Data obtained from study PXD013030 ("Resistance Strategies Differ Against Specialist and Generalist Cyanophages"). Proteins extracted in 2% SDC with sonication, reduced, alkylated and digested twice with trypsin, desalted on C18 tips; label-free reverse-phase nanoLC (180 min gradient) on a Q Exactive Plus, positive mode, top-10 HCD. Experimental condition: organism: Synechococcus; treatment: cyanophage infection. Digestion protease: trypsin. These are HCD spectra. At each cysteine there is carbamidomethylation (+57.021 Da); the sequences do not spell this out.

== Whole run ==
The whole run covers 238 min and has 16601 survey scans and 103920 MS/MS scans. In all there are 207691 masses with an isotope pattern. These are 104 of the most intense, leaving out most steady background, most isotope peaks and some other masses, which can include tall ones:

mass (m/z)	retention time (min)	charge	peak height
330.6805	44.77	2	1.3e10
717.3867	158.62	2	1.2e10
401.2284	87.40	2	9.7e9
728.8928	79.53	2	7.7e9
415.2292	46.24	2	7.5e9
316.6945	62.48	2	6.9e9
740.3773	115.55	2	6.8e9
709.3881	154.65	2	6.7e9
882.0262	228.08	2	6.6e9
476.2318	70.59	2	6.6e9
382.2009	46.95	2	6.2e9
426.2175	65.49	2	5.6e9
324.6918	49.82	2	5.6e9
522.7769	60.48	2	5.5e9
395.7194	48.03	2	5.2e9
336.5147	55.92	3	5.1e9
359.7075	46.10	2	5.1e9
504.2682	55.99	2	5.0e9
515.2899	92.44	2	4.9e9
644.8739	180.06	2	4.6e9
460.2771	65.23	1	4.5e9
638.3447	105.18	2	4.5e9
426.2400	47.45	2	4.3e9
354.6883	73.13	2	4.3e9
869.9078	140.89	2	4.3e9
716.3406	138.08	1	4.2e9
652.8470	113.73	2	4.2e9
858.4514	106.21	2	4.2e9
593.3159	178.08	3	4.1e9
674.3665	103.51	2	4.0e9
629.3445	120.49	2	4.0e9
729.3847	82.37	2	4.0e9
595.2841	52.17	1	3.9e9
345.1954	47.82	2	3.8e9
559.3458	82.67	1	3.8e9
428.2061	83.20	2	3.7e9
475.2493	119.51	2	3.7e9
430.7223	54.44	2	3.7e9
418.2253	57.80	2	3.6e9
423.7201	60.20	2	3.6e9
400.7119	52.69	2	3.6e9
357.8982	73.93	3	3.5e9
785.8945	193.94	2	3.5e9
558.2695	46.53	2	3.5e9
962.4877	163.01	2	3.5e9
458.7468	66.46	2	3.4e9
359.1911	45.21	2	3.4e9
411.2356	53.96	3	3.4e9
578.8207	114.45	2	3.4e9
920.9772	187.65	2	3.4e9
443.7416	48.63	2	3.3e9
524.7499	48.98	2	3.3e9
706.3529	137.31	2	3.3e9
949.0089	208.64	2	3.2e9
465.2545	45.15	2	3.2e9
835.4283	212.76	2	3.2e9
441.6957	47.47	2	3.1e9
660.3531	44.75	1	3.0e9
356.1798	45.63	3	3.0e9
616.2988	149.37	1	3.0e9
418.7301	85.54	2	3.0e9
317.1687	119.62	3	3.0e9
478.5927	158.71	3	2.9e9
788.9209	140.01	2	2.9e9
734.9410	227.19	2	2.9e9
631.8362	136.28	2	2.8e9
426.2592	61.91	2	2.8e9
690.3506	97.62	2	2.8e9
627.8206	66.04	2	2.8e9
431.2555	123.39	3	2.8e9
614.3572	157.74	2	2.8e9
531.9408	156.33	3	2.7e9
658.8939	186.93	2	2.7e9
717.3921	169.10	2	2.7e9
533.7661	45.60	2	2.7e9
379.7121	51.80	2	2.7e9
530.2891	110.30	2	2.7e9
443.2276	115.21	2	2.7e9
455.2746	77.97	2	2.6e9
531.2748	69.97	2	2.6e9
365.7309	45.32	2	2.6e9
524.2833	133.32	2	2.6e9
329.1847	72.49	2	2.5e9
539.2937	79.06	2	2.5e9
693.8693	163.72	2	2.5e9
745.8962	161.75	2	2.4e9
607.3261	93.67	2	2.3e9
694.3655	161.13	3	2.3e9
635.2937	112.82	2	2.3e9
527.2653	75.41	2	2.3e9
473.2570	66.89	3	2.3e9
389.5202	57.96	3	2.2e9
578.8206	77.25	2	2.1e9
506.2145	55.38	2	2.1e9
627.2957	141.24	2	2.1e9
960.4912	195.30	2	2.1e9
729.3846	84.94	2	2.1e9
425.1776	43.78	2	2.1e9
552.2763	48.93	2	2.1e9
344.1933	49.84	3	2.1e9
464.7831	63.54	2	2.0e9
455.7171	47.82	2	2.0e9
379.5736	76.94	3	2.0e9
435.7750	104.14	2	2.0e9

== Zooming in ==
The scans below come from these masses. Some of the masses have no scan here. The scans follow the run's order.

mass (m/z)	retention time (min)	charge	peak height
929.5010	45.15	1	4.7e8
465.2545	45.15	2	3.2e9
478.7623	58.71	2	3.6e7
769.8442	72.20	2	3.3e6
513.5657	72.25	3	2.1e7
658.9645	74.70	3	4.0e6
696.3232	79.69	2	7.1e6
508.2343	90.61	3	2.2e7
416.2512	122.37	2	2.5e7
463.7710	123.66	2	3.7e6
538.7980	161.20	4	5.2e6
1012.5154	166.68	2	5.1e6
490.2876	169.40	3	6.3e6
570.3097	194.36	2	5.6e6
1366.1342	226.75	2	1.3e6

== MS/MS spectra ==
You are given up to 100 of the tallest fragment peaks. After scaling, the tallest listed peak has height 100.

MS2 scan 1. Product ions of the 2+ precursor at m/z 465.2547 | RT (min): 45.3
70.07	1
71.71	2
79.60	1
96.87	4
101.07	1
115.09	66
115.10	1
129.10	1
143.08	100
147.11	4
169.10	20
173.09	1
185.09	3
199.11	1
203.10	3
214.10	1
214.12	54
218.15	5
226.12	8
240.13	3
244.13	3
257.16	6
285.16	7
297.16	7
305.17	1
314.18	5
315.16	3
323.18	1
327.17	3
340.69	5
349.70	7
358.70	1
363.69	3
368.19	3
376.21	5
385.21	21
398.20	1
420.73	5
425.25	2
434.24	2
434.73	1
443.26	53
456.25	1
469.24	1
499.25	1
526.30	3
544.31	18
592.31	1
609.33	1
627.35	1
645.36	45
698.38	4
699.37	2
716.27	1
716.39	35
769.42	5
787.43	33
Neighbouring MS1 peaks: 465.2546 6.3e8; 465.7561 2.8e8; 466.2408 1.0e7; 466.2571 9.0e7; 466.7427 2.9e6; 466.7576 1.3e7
Sequence: AAAATTPQAK - confident, 99%
Labelled peaks:
- 70.07: imm P
- 101.07: imm Q
- 115.09: a2
- 129.10: y1-H2O
- 143.08: b2
- 147.11: y1
- 173.09: internal AT
- 185.09: internal TT-H2O
- 199.11: internal TP
- 203.10: internal TT
- 214.12: b3
- 218.15: y2
- 226.12: internal PQ
- 244.13: internal AAT
- 257.16: a4
- 285.16: b4
- 297.16: internal PQA
- 314.18: y6-H2O²⁺
- 315.16: internal AAAT
- 323.18: y6²⁺
- 327.17: internal TPQ
- 349.70: y7-H2O²⁺
- 358.70: y7²⁺
- 368.19: b5-H2O
- 385.21: y8-H2O²⁺
- 420.73: y9-H2O²⁺
- 425.25: y4-H2O
- 443.26: y4
- 456.25: parent-H2O²⁺
- 469.24: b6-H2O
- 526.30: y5-H2O
- 544.31: y5
- 627.35: y6-H2O
- 645.36: y6
- 698.38: y7-H2O
- 699.37: y7-NH3
- 716.39: y7
- 769.42: y8-H2O
- 787.43: y8

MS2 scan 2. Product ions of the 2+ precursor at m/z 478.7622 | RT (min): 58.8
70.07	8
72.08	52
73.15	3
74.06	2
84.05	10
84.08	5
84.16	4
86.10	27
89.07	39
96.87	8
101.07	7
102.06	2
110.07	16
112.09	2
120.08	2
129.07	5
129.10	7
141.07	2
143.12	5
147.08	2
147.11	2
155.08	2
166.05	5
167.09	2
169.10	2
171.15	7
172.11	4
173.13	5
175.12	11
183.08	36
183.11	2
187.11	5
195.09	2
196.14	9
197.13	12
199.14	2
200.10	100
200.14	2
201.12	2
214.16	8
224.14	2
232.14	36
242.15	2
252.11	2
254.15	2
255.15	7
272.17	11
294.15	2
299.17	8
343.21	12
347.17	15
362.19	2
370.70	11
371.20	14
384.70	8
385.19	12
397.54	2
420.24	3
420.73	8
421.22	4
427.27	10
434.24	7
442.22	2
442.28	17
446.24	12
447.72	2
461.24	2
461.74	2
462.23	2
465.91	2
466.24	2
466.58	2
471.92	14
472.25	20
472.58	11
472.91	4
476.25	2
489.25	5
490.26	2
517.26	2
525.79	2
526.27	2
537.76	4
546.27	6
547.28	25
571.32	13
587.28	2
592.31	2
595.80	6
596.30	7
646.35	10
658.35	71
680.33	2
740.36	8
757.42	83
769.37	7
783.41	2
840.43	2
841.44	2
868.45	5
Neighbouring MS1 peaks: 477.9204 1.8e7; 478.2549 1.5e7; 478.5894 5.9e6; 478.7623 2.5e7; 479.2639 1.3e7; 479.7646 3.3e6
Sequence: AQVSEVAPR - confident, 99%
Labelled peaks:
- 70.07: imm P
- 72.08: imm V
- 84.05: imm E-H2O
- 101.07: imm Q
- 102.06: imm E
- 112.09: imm R-NH3
- 169.10: internal AP
- 172.11: a2
- 175.12: y1
- 183.08: b2-NH3
- 187.11: internal VS
- 200.10: b2
- 255.15: y2-NH3
- 272.17: y2
- 299.17: b3
- 343.21: y3
- 370.70: y7-NH3²⁺
- 434.24: y8-H2O²⁺
- 442.28: y4
- 571.32: y5
- 596.30: b6-H2O
- 658.35: y6
- 757.42: y7
- 868.45: y8-NH3

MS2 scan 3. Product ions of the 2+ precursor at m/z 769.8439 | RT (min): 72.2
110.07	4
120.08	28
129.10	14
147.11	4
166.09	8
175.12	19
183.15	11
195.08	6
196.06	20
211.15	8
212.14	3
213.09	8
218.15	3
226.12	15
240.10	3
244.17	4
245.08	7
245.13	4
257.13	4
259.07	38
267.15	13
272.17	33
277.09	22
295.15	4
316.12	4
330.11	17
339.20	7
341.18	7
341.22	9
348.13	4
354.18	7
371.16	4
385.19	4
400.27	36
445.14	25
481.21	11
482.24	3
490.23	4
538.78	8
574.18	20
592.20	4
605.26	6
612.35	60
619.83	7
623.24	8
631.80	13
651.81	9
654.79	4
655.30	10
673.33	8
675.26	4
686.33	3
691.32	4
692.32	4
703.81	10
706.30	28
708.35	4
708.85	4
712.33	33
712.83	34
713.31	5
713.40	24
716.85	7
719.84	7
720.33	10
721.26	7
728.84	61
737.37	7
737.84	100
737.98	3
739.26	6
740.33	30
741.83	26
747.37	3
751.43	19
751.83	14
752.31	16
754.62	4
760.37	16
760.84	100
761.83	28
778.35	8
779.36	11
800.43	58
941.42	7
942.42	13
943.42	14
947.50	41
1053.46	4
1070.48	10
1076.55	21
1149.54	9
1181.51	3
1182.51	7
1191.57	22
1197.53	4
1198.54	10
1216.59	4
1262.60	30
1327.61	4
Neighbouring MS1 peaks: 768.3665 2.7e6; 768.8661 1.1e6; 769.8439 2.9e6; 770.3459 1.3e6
Sequence: EM(+15.99)ADEFSTPDKPR - confident, 99%
Labelled peaks:
- 120.08: imm F
- 175.12: y1
- 213.09: b2-CH4SO
- 245.08: internal DE
- 259.07: b2-H2O
- 272.17: y2
- 277.09: b2
- 316.12: internal ADE
- 330.11: b3-H2O
- 341.18: internal PDK
- 348.13: b3
- 400.27: y3
- 445.14: b4-H2O
- 538.78: y9²⁺
- 574.18: b5-H2O
- 592.20: b5
- 612.35: y5
- 631.80: y11²⁺
- 713.40: y6
- 721.26: b6-H2O
- 737.84: parent-CH4SO²⁺
- 739.26: b6
- 760.84: parent-H2O²⁺
- 800.43: y7
- 947.50: y8
- 1076.55: y9
- 1191.57: y10
- 1262.60: y11

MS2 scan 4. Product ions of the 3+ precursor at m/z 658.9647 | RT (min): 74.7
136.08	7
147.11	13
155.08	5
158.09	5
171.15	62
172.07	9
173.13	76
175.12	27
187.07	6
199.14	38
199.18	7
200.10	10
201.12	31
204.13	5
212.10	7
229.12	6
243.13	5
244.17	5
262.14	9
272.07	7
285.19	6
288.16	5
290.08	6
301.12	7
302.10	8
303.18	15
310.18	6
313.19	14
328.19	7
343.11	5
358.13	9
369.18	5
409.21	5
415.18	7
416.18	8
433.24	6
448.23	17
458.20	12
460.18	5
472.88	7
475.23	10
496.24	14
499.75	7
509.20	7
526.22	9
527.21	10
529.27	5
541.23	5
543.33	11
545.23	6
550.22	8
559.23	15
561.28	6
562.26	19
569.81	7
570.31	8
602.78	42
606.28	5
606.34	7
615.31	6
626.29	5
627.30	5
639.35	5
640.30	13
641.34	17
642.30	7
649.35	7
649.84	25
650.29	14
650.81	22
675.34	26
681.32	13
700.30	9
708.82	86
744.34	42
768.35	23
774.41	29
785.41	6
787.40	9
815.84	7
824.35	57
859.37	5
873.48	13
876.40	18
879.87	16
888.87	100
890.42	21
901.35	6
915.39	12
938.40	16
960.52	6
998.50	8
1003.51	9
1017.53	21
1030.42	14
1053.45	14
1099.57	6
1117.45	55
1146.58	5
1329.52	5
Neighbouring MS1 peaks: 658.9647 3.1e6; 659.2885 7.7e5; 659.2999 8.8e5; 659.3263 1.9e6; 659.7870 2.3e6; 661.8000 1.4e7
Sequence: VVECAPDGRN(+0.98)NQADLCR - probable, 95%
Labelled peaks:
- 158.09: y1-NH3
- 171.15: a2
- 175.12: y1
- 199.14: b2
- 310.18: b3-H2O
- 328.19: b3
- 358.13: internal N(+0.98)NQ
- 448.23: y3
- 460.18: internal VECA
- 541.23: internal PDGRN(+0.98)
- 602.78: y10²⁺
- 700.30: y12-NH3²⁺
- 708.82: y12²⁺
- 744.34: y13²⁺
- 815.84: y14-NH3²⁺
- 824.35: y14²⁺
- 859.37: y7-NH3
- 876.40: y7
- 879.87: y15-H2O²⁺
- 888.87: y15²⁺
- 938.40: y16²⁺

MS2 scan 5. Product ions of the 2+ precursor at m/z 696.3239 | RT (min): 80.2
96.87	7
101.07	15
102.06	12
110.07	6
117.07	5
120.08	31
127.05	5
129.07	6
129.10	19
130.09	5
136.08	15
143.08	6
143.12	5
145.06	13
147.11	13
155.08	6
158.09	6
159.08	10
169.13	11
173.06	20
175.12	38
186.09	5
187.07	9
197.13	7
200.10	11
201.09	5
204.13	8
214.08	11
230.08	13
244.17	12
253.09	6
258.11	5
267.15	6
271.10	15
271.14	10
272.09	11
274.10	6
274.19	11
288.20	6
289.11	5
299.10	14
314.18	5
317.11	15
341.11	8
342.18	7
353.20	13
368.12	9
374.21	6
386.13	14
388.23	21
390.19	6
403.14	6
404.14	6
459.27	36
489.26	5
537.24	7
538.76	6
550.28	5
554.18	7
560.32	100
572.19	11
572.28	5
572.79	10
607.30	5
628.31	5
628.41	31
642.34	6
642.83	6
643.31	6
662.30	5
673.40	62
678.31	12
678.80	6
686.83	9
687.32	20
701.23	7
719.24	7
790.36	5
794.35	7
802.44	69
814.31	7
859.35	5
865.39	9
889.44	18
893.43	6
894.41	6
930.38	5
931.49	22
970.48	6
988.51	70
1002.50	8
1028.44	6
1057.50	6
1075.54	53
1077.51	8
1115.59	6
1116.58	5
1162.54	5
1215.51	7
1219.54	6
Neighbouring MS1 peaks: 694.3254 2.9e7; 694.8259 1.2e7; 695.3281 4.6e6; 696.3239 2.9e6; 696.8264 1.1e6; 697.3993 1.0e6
Sequence: GDGSSGEEITANVR - confident, 99%
Labelled peaks:
- 102.06: imm E
- 145.06: a2
- 158.09: y1-NH3
- 159.08: internal GE-CO
- 173.06: b2
- 175.12: y1
- 186.09: internal AN
- 187.07: internal GE
- 230.08: b3
- 274.10: internal SGE
- 274.19: y2
- 289.11: a4
- 299.10: b4-H2O
- 317.11: b4
- 386.13: b5-H2O
- 388.23: y3
- 404.14: b5
- 459.27: y4
- 560.32: y5
- 572.19: b7-H2O
- 673.40: y6
- 687.32: parent-H2O²⁺
- 701.23: b8-H2O
- 802.44: y7
- 931.49: y8
- 988.51: y9
- 1075.54: y10

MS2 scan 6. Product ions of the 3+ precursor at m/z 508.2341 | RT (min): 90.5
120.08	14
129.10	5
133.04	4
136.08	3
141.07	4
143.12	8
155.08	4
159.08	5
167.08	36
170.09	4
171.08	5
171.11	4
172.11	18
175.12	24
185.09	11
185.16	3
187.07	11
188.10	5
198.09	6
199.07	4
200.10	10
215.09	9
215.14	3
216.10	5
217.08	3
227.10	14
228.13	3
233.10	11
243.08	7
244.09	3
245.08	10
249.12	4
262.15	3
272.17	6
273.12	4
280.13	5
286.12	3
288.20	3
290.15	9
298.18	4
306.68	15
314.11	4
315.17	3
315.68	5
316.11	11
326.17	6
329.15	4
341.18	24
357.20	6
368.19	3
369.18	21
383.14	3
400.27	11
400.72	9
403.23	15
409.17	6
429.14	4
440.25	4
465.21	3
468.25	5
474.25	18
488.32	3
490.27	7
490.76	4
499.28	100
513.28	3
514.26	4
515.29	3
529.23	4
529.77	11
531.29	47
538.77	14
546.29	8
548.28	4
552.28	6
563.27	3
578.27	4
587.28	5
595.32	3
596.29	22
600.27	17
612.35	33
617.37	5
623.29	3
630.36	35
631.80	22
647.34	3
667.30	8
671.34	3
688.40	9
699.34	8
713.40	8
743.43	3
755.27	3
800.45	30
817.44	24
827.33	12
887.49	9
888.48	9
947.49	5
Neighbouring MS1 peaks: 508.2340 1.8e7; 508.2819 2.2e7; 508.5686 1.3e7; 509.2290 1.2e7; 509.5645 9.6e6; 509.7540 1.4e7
Against scan 3, the neutral mass is about 15.99 Da lighter. The peaks in common include scan 3's y1, y2, y3, y5, y6, y8, y9²⁺ and y11²⁺.
Sequence: EMADEFSTPDKPR - confident, 99%
Labelled peaks:
- 120.08: imm F
- 175.12: y1
- 233.10: a2
- 243.08: b2-H2O
- 272.17: y2
- 306.68: y5²⁺
- 314.11: b3-H2O
- 316.11: internal ADE
- 341.18: internal PDK
- 357.20: y6²⁺
- 400.27: y3
- 400.72: y7²⁺
- 429.14: b4-H2O
- 474.25: y8²⁺
- 515.29: y4
- 529.77: y9-H2O²⁺
- 538.77: y9²⁺
- 587.28: y10-H2O²⁺
- 595.32: y5-NH3
- 596.29: y10²⁺
- 612.35: y5
- 623.29: y11-NH3²⁺
- 631.80: y11²⁺
- 713.40: y6
- 947.49: y8
Probably co-isolated: QSGLVQIDR/2 at m/z 508.28, with b2 216.10, b3 273.12, y2 290.15, y3 403.23, y4 531.29, y5 630.36, y8 887.49

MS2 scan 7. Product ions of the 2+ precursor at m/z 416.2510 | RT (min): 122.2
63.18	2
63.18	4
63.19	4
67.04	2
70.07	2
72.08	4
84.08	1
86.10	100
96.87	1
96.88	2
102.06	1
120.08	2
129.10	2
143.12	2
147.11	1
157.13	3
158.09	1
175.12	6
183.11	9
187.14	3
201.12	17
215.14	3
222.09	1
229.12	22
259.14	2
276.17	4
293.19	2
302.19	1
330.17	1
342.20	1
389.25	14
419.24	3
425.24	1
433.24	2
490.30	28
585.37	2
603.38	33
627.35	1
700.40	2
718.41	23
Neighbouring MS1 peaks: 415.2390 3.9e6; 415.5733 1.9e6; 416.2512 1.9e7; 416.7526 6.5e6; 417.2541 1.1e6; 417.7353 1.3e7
Sequence: LDLTLTR - confident, 99%
Labelled peaks:
- 86.10: imm L/I
- 158.09: y1-NH3
- 175.12: y1
- 187.14: internal LT-CO
- 201.12: a2
- 215.14: internal LT
- 229.12: b2
- 259.14: y2-NH3
- 276.17: y2
- 293.19: y5-H2O²⁺
- 302.19: y5²⁺
- 330.17: internal DLT
- 342.20: b3
- 389.25: y3
- 425.24: b4-H2O
- 490.30: y4
- 585.37: y5-H2O
- 603.38: y5
- 700.40: y6-H2O
- 718.41: y6

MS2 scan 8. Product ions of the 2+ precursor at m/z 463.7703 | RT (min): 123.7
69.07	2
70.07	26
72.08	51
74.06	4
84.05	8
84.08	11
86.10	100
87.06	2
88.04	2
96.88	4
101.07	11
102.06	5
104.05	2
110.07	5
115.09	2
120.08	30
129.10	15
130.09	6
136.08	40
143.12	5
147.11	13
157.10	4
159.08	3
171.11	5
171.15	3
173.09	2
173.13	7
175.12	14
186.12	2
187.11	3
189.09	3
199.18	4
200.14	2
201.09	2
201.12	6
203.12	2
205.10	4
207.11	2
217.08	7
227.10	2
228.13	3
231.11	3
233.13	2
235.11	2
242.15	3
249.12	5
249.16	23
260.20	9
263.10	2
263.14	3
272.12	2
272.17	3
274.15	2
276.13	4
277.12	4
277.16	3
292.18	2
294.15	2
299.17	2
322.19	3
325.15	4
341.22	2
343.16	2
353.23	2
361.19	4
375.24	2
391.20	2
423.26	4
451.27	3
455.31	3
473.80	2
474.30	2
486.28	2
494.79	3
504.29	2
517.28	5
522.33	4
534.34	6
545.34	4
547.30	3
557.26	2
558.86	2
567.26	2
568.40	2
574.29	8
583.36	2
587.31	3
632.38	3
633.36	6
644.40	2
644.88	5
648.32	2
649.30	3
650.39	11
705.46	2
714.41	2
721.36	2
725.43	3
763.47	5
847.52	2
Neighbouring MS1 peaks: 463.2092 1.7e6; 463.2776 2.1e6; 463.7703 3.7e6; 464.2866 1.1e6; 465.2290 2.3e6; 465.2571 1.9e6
Sequence: YLQVYLK - confident, 99%
Labelled peaks:
- 72.08: imm V
- 84.05: imm Q-NH3
- 84.08: imm K-NH3
- 86.10: imm L/I
- 101.07: imm Q
- 129.10: y1-H2O
- 130.09: y1-NH3
- 136.08: imm Y
- 147.11: y1
- 200.14: internal QV-CO
- 228.13: internal QV
- 242.15: internal LQ
- 249.16: a2
- 260.20: y2
- 263.14: internal VY
- 277.16: b2
- 341.22: internal LQV
- 391.20: internal QVY
- 423.26: y3
- 486.28: b4-H2O
- 504.29: b4
- 522.33: y4
- 633.36: y5-NH3
- 650.39: y5
- 763.47: y6

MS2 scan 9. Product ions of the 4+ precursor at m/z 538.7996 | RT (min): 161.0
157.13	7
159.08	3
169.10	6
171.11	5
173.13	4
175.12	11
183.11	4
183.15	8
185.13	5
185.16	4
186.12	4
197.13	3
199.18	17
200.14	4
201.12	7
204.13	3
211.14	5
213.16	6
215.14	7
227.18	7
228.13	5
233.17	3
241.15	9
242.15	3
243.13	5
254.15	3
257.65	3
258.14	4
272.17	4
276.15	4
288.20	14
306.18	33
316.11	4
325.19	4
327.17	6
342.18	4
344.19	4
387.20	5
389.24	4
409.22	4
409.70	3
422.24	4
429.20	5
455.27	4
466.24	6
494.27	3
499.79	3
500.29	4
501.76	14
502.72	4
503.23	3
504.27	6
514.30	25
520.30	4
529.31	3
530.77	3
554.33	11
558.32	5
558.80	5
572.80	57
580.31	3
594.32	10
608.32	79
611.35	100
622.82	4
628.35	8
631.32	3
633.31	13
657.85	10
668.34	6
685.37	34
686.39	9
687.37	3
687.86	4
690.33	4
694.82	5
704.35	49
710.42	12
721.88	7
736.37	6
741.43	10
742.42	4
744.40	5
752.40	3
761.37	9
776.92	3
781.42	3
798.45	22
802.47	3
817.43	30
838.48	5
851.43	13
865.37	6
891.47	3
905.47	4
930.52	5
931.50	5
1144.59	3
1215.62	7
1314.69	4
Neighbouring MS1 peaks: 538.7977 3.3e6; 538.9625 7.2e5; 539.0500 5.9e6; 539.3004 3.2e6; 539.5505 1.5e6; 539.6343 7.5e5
Sequence: PAFLDHHLAAAAVQVPPELR - confident, 99%
Labelled peaks:
- 157.13: internal LA-CO
- 169.10: b2
- 171.11: internal AV
- 175.12: y1
- 185.13: internal LA
- 197.13: internal VP
- 200.14: internal VQ-CO
- 215.14: internal EL-CO
- 228.13: internal VQ
- 242.15: internal AAV
- 243.13: internal EL
- 257.65: y4²⁺
- 288.20: y2
- 306.18: y5²⁺
- 325.19: internal QVP
- 409.70: b7²⁺
- 422.24: internal QVPP
- 466.24: b8²⁺
- 501.76: b9²⁺
- 503.23: internal LDHH
- 514.30: y4
- 572.80: b11²⁺
- 594.32: y5-NH3
- 608.32: b12²⁺
- 611.35: y5
- 657.85: b13²⁺
- 710.42: y6
- 721.88: b14²⁺
- 838.48: y7
- 1144.59: b11
- 1215.62: b12
- 1314.69: b13

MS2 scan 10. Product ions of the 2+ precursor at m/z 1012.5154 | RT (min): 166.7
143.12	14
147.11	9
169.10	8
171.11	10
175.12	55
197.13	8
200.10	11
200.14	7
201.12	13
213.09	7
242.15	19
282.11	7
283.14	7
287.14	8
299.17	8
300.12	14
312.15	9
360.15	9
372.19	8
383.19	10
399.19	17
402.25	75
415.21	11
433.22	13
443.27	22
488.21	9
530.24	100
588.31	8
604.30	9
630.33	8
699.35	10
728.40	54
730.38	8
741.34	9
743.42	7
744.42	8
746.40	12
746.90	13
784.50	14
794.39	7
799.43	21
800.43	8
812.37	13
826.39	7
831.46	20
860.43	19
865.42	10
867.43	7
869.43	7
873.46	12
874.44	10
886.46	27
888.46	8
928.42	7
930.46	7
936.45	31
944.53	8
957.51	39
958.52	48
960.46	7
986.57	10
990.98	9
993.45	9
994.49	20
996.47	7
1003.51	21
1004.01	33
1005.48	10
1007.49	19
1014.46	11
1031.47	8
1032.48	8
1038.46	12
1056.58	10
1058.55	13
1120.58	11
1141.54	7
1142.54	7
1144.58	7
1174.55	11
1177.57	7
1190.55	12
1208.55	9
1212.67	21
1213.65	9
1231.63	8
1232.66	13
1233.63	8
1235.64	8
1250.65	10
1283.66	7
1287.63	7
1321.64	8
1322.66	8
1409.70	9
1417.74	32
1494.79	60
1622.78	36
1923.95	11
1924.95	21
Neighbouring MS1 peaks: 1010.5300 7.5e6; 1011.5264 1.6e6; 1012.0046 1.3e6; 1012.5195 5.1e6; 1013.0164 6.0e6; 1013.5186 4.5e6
Sequence: (-17.03)-QFRDPNAPEVALVSDQVR - confident, 99%
Labelled peaks:
- 175.12: y1
- 283.14: internal PNA
- 402.25: y3
- 415.21: b3
- 530.24: b4
- 604.30: y5
- 741.34: b6
- 799.43: y7-NH3
- 812.37: b7
- 867.43: b16-NH3²⁺
- 874.44: y16-H2O²⁺
- 986.57: y9
- 1003.51: parent-H2O²⁺
- 1004.01: parent-NH3²⁺
- 1038.46: b9
- 1190.55: b11-H2O
- 1208.55: b11
- 1212.67: y11
- 1321.64: b12
- 1494.79: y14
- 1622.78: b15

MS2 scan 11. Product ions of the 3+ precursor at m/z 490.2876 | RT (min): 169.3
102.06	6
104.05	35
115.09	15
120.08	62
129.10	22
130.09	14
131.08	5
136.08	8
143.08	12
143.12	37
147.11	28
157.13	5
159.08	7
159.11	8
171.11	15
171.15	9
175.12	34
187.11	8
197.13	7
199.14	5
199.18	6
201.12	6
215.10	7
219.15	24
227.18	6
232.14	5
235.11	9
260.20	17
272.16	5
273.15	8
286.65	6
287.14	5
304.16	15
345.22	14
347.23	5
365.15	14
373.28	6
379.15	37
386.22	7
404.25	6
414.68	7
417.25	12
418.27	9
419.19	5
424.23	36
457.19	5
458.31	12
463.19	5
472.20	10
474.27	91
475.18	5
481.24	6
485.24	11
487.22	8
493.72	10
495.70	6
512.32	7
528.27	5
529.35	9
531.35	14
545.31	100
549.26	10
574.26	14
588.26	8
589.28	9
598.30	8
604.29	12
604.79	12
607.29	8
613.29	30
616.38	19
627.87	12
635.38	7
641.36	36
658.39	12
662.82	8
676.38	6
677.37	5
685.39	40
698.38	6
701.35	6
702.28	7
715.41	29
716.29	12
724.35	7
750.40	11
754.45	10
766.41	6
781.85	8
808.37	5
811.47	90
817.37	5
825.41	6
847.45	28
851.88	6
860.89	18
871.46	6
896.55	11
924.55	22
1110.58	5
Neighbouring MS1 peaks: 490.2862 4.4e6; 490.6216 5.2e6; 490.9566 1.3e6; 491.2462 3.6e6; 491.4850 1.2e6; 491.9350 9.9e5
Sequence: LRLEELGLAGLER - confident, 99%
Labelled peaks:
- 102.06: imm E
- 175.12: y1
- 273.15: y5²⁺
- 287.14: y2-NH3
- 304.16: y2
- 417.25: y3
- 474.27: y4
- 512.32: b4
- 545.31: y5
- 641.36: b5
- 658.39: y6
- 698.38: y7-NH3
- 715.41: y7
- 754.45: b6
- 811.47: b7
- 896.55: a8
- 924.55: b8

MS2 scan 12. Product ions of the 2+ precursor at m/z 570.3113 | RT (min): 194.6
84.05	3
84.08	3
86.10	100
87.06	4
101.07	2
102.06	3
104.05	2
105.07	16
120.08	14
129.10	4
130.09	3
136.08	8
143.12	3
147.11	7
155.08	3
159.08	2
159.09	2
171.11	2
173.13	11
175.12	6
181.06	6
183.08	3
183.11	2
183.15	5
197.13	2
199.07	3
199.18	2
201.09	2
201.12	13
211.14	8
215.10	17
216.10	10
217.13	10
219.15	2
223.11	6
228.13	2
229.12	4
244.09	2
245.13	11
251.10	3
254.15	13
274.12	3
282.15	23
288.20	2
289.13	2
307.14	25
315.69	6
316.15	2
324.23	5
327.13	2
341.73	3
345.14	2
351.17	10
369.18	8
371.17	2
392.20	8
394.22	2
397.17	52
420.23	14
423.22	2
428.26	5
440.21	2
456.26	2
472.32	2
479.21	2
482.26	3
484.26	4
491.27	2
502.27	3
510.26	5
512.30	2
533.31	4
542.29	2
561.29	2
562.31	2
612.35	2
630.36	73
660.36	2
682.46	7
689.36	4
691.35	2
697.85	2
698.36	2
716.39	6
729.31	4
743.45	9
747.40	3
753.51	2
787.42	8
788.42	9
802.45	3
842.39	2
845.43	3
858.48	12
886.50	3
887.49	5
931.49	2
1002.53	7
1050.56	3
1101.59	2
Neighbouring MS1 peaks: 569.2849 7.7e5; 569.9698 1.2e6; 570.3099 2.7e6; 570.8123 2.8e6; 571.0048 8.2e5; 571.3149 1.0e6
Sequence: (-17.03)-QAVDLPLLCK - confident, 99%
Labelled peaks:
- 84.05: a1
- 84.08: imm K-NH3
- 86.10: imm L/I
- 101.07: imm Q
- 129.10: y1-H2O
- 130.09: y1-NH3
- 143.12: internal AV-CO
- 147.11: y1
- 155.08: a2
- 171.11: internal AV
- 183.08: b2
- 183.15: internal LP-CO
- 201.12: internal DL-CO
- 211.14: internal LP
- 215.10: internal VD
- 229.12: internal DL
- 254.15: a3
- 274.12: internal LC
- 282.15: b3
- 289.13: y2-H2O
- 307.14: y2
- 315.69: y5²⁺
- 324.23: internal LPL
- 369.18: a4
- 397.17: b4
- 420.23: y3
- 482.26: a5
- 484.26: internal PLLC
- 510.26: b5
- 533.31: y4
- 630.36: y5
- 743.45: y6
- 858.48: y7

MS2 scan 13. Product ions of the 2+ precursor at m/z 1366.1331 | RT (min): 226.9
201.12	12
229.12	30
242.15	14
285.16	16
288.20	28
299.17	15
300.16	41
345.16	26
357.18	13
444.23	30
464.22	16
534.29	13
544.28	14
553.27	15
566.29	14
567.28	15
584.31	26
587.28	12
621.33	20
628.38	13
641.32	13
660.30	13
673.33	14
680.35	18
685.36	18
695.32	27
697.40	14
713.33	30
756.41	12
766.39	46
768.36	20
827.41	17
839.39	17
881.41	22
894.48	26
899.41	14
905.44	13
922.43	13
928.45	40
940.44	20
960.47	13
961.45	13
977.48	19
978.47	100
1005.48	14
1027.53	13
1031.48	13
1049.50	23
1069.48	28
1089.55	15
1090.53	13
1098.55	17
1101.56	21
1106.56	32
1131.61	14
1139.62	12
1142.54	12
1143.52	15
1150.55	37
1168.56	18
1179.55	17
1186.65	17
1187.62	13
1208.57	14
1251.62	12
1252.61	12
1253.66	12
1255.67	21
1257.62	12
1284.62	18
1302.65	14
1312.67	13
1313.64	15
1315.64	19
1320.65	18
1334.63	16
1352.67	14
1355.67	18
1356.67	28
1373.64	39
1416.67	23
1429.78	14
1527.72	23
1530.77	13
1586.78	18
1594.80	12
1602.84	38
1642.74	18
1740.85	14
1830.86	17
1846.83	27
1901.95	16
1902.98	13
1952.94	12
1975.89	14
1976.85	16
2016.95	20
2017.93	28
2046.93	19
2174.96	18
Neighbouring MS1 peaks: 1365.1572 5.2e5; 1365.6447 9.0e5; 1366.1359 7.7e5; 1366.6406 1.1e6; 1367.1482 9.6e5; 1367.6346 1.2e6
Sequence: SAWVLGAAEGFDGDAGEAVTFNYDLR - confident, 99%
Labelled peaks:
- 242.15: internal LGA
- 288.20: y2
- 300.16: internal EAV
- 345.16: b3
- 357.18: internal GEAV
- 444.23: b4
- 566.29: y4
- 680.35: y5
- 685.36: b7
- 756.41: b8
- 827.41: y6
- 928.45: y7
- 1027.53: y8
- 1089.55: b11
- 1098.55: y9
- 1284.62: y11
- 1355.67: y12
- 1356.67: y12 13C
- 1527.72: y14
- 1642.74: y15
- 1846.83: y17
- 1975.89: y18
- 2046.93: y19
- 2174.96: y21

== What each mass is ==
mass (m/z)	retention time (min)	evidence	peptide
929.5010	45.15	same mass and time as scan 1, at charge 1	AAAATTPQAK
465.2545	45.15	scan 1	AAAATTPQAK
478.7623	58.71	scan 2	AQVSEVAPR
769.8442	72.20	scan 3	EM(+15.99)ADEFSTPDKPR
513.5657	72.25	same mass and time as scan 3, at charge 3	EM(+15.99)ADEFSTPDKPR
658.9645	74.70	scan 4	VVECAPDGRN(+0.98)NQADLCR
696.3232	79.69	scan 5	GDGSSGEEITANVR
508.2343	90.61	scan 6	EMADEFSTPDKPR
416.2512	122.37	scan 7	LDLTLTR
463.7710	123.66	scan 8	YLQVYLK
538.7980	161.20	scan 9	PAFLDHHLAAAAVQVPPELR
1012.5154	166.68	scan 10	(-17.03)-QFRDPNAPEVALVSDQVR
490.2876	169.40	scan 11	LRLEELGLAGLER
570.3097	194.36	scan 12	(-17.03)-QAVDLPLLCK
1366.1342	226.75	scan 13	SAWVLGAAEGFDGDAGEAVTFNYDLR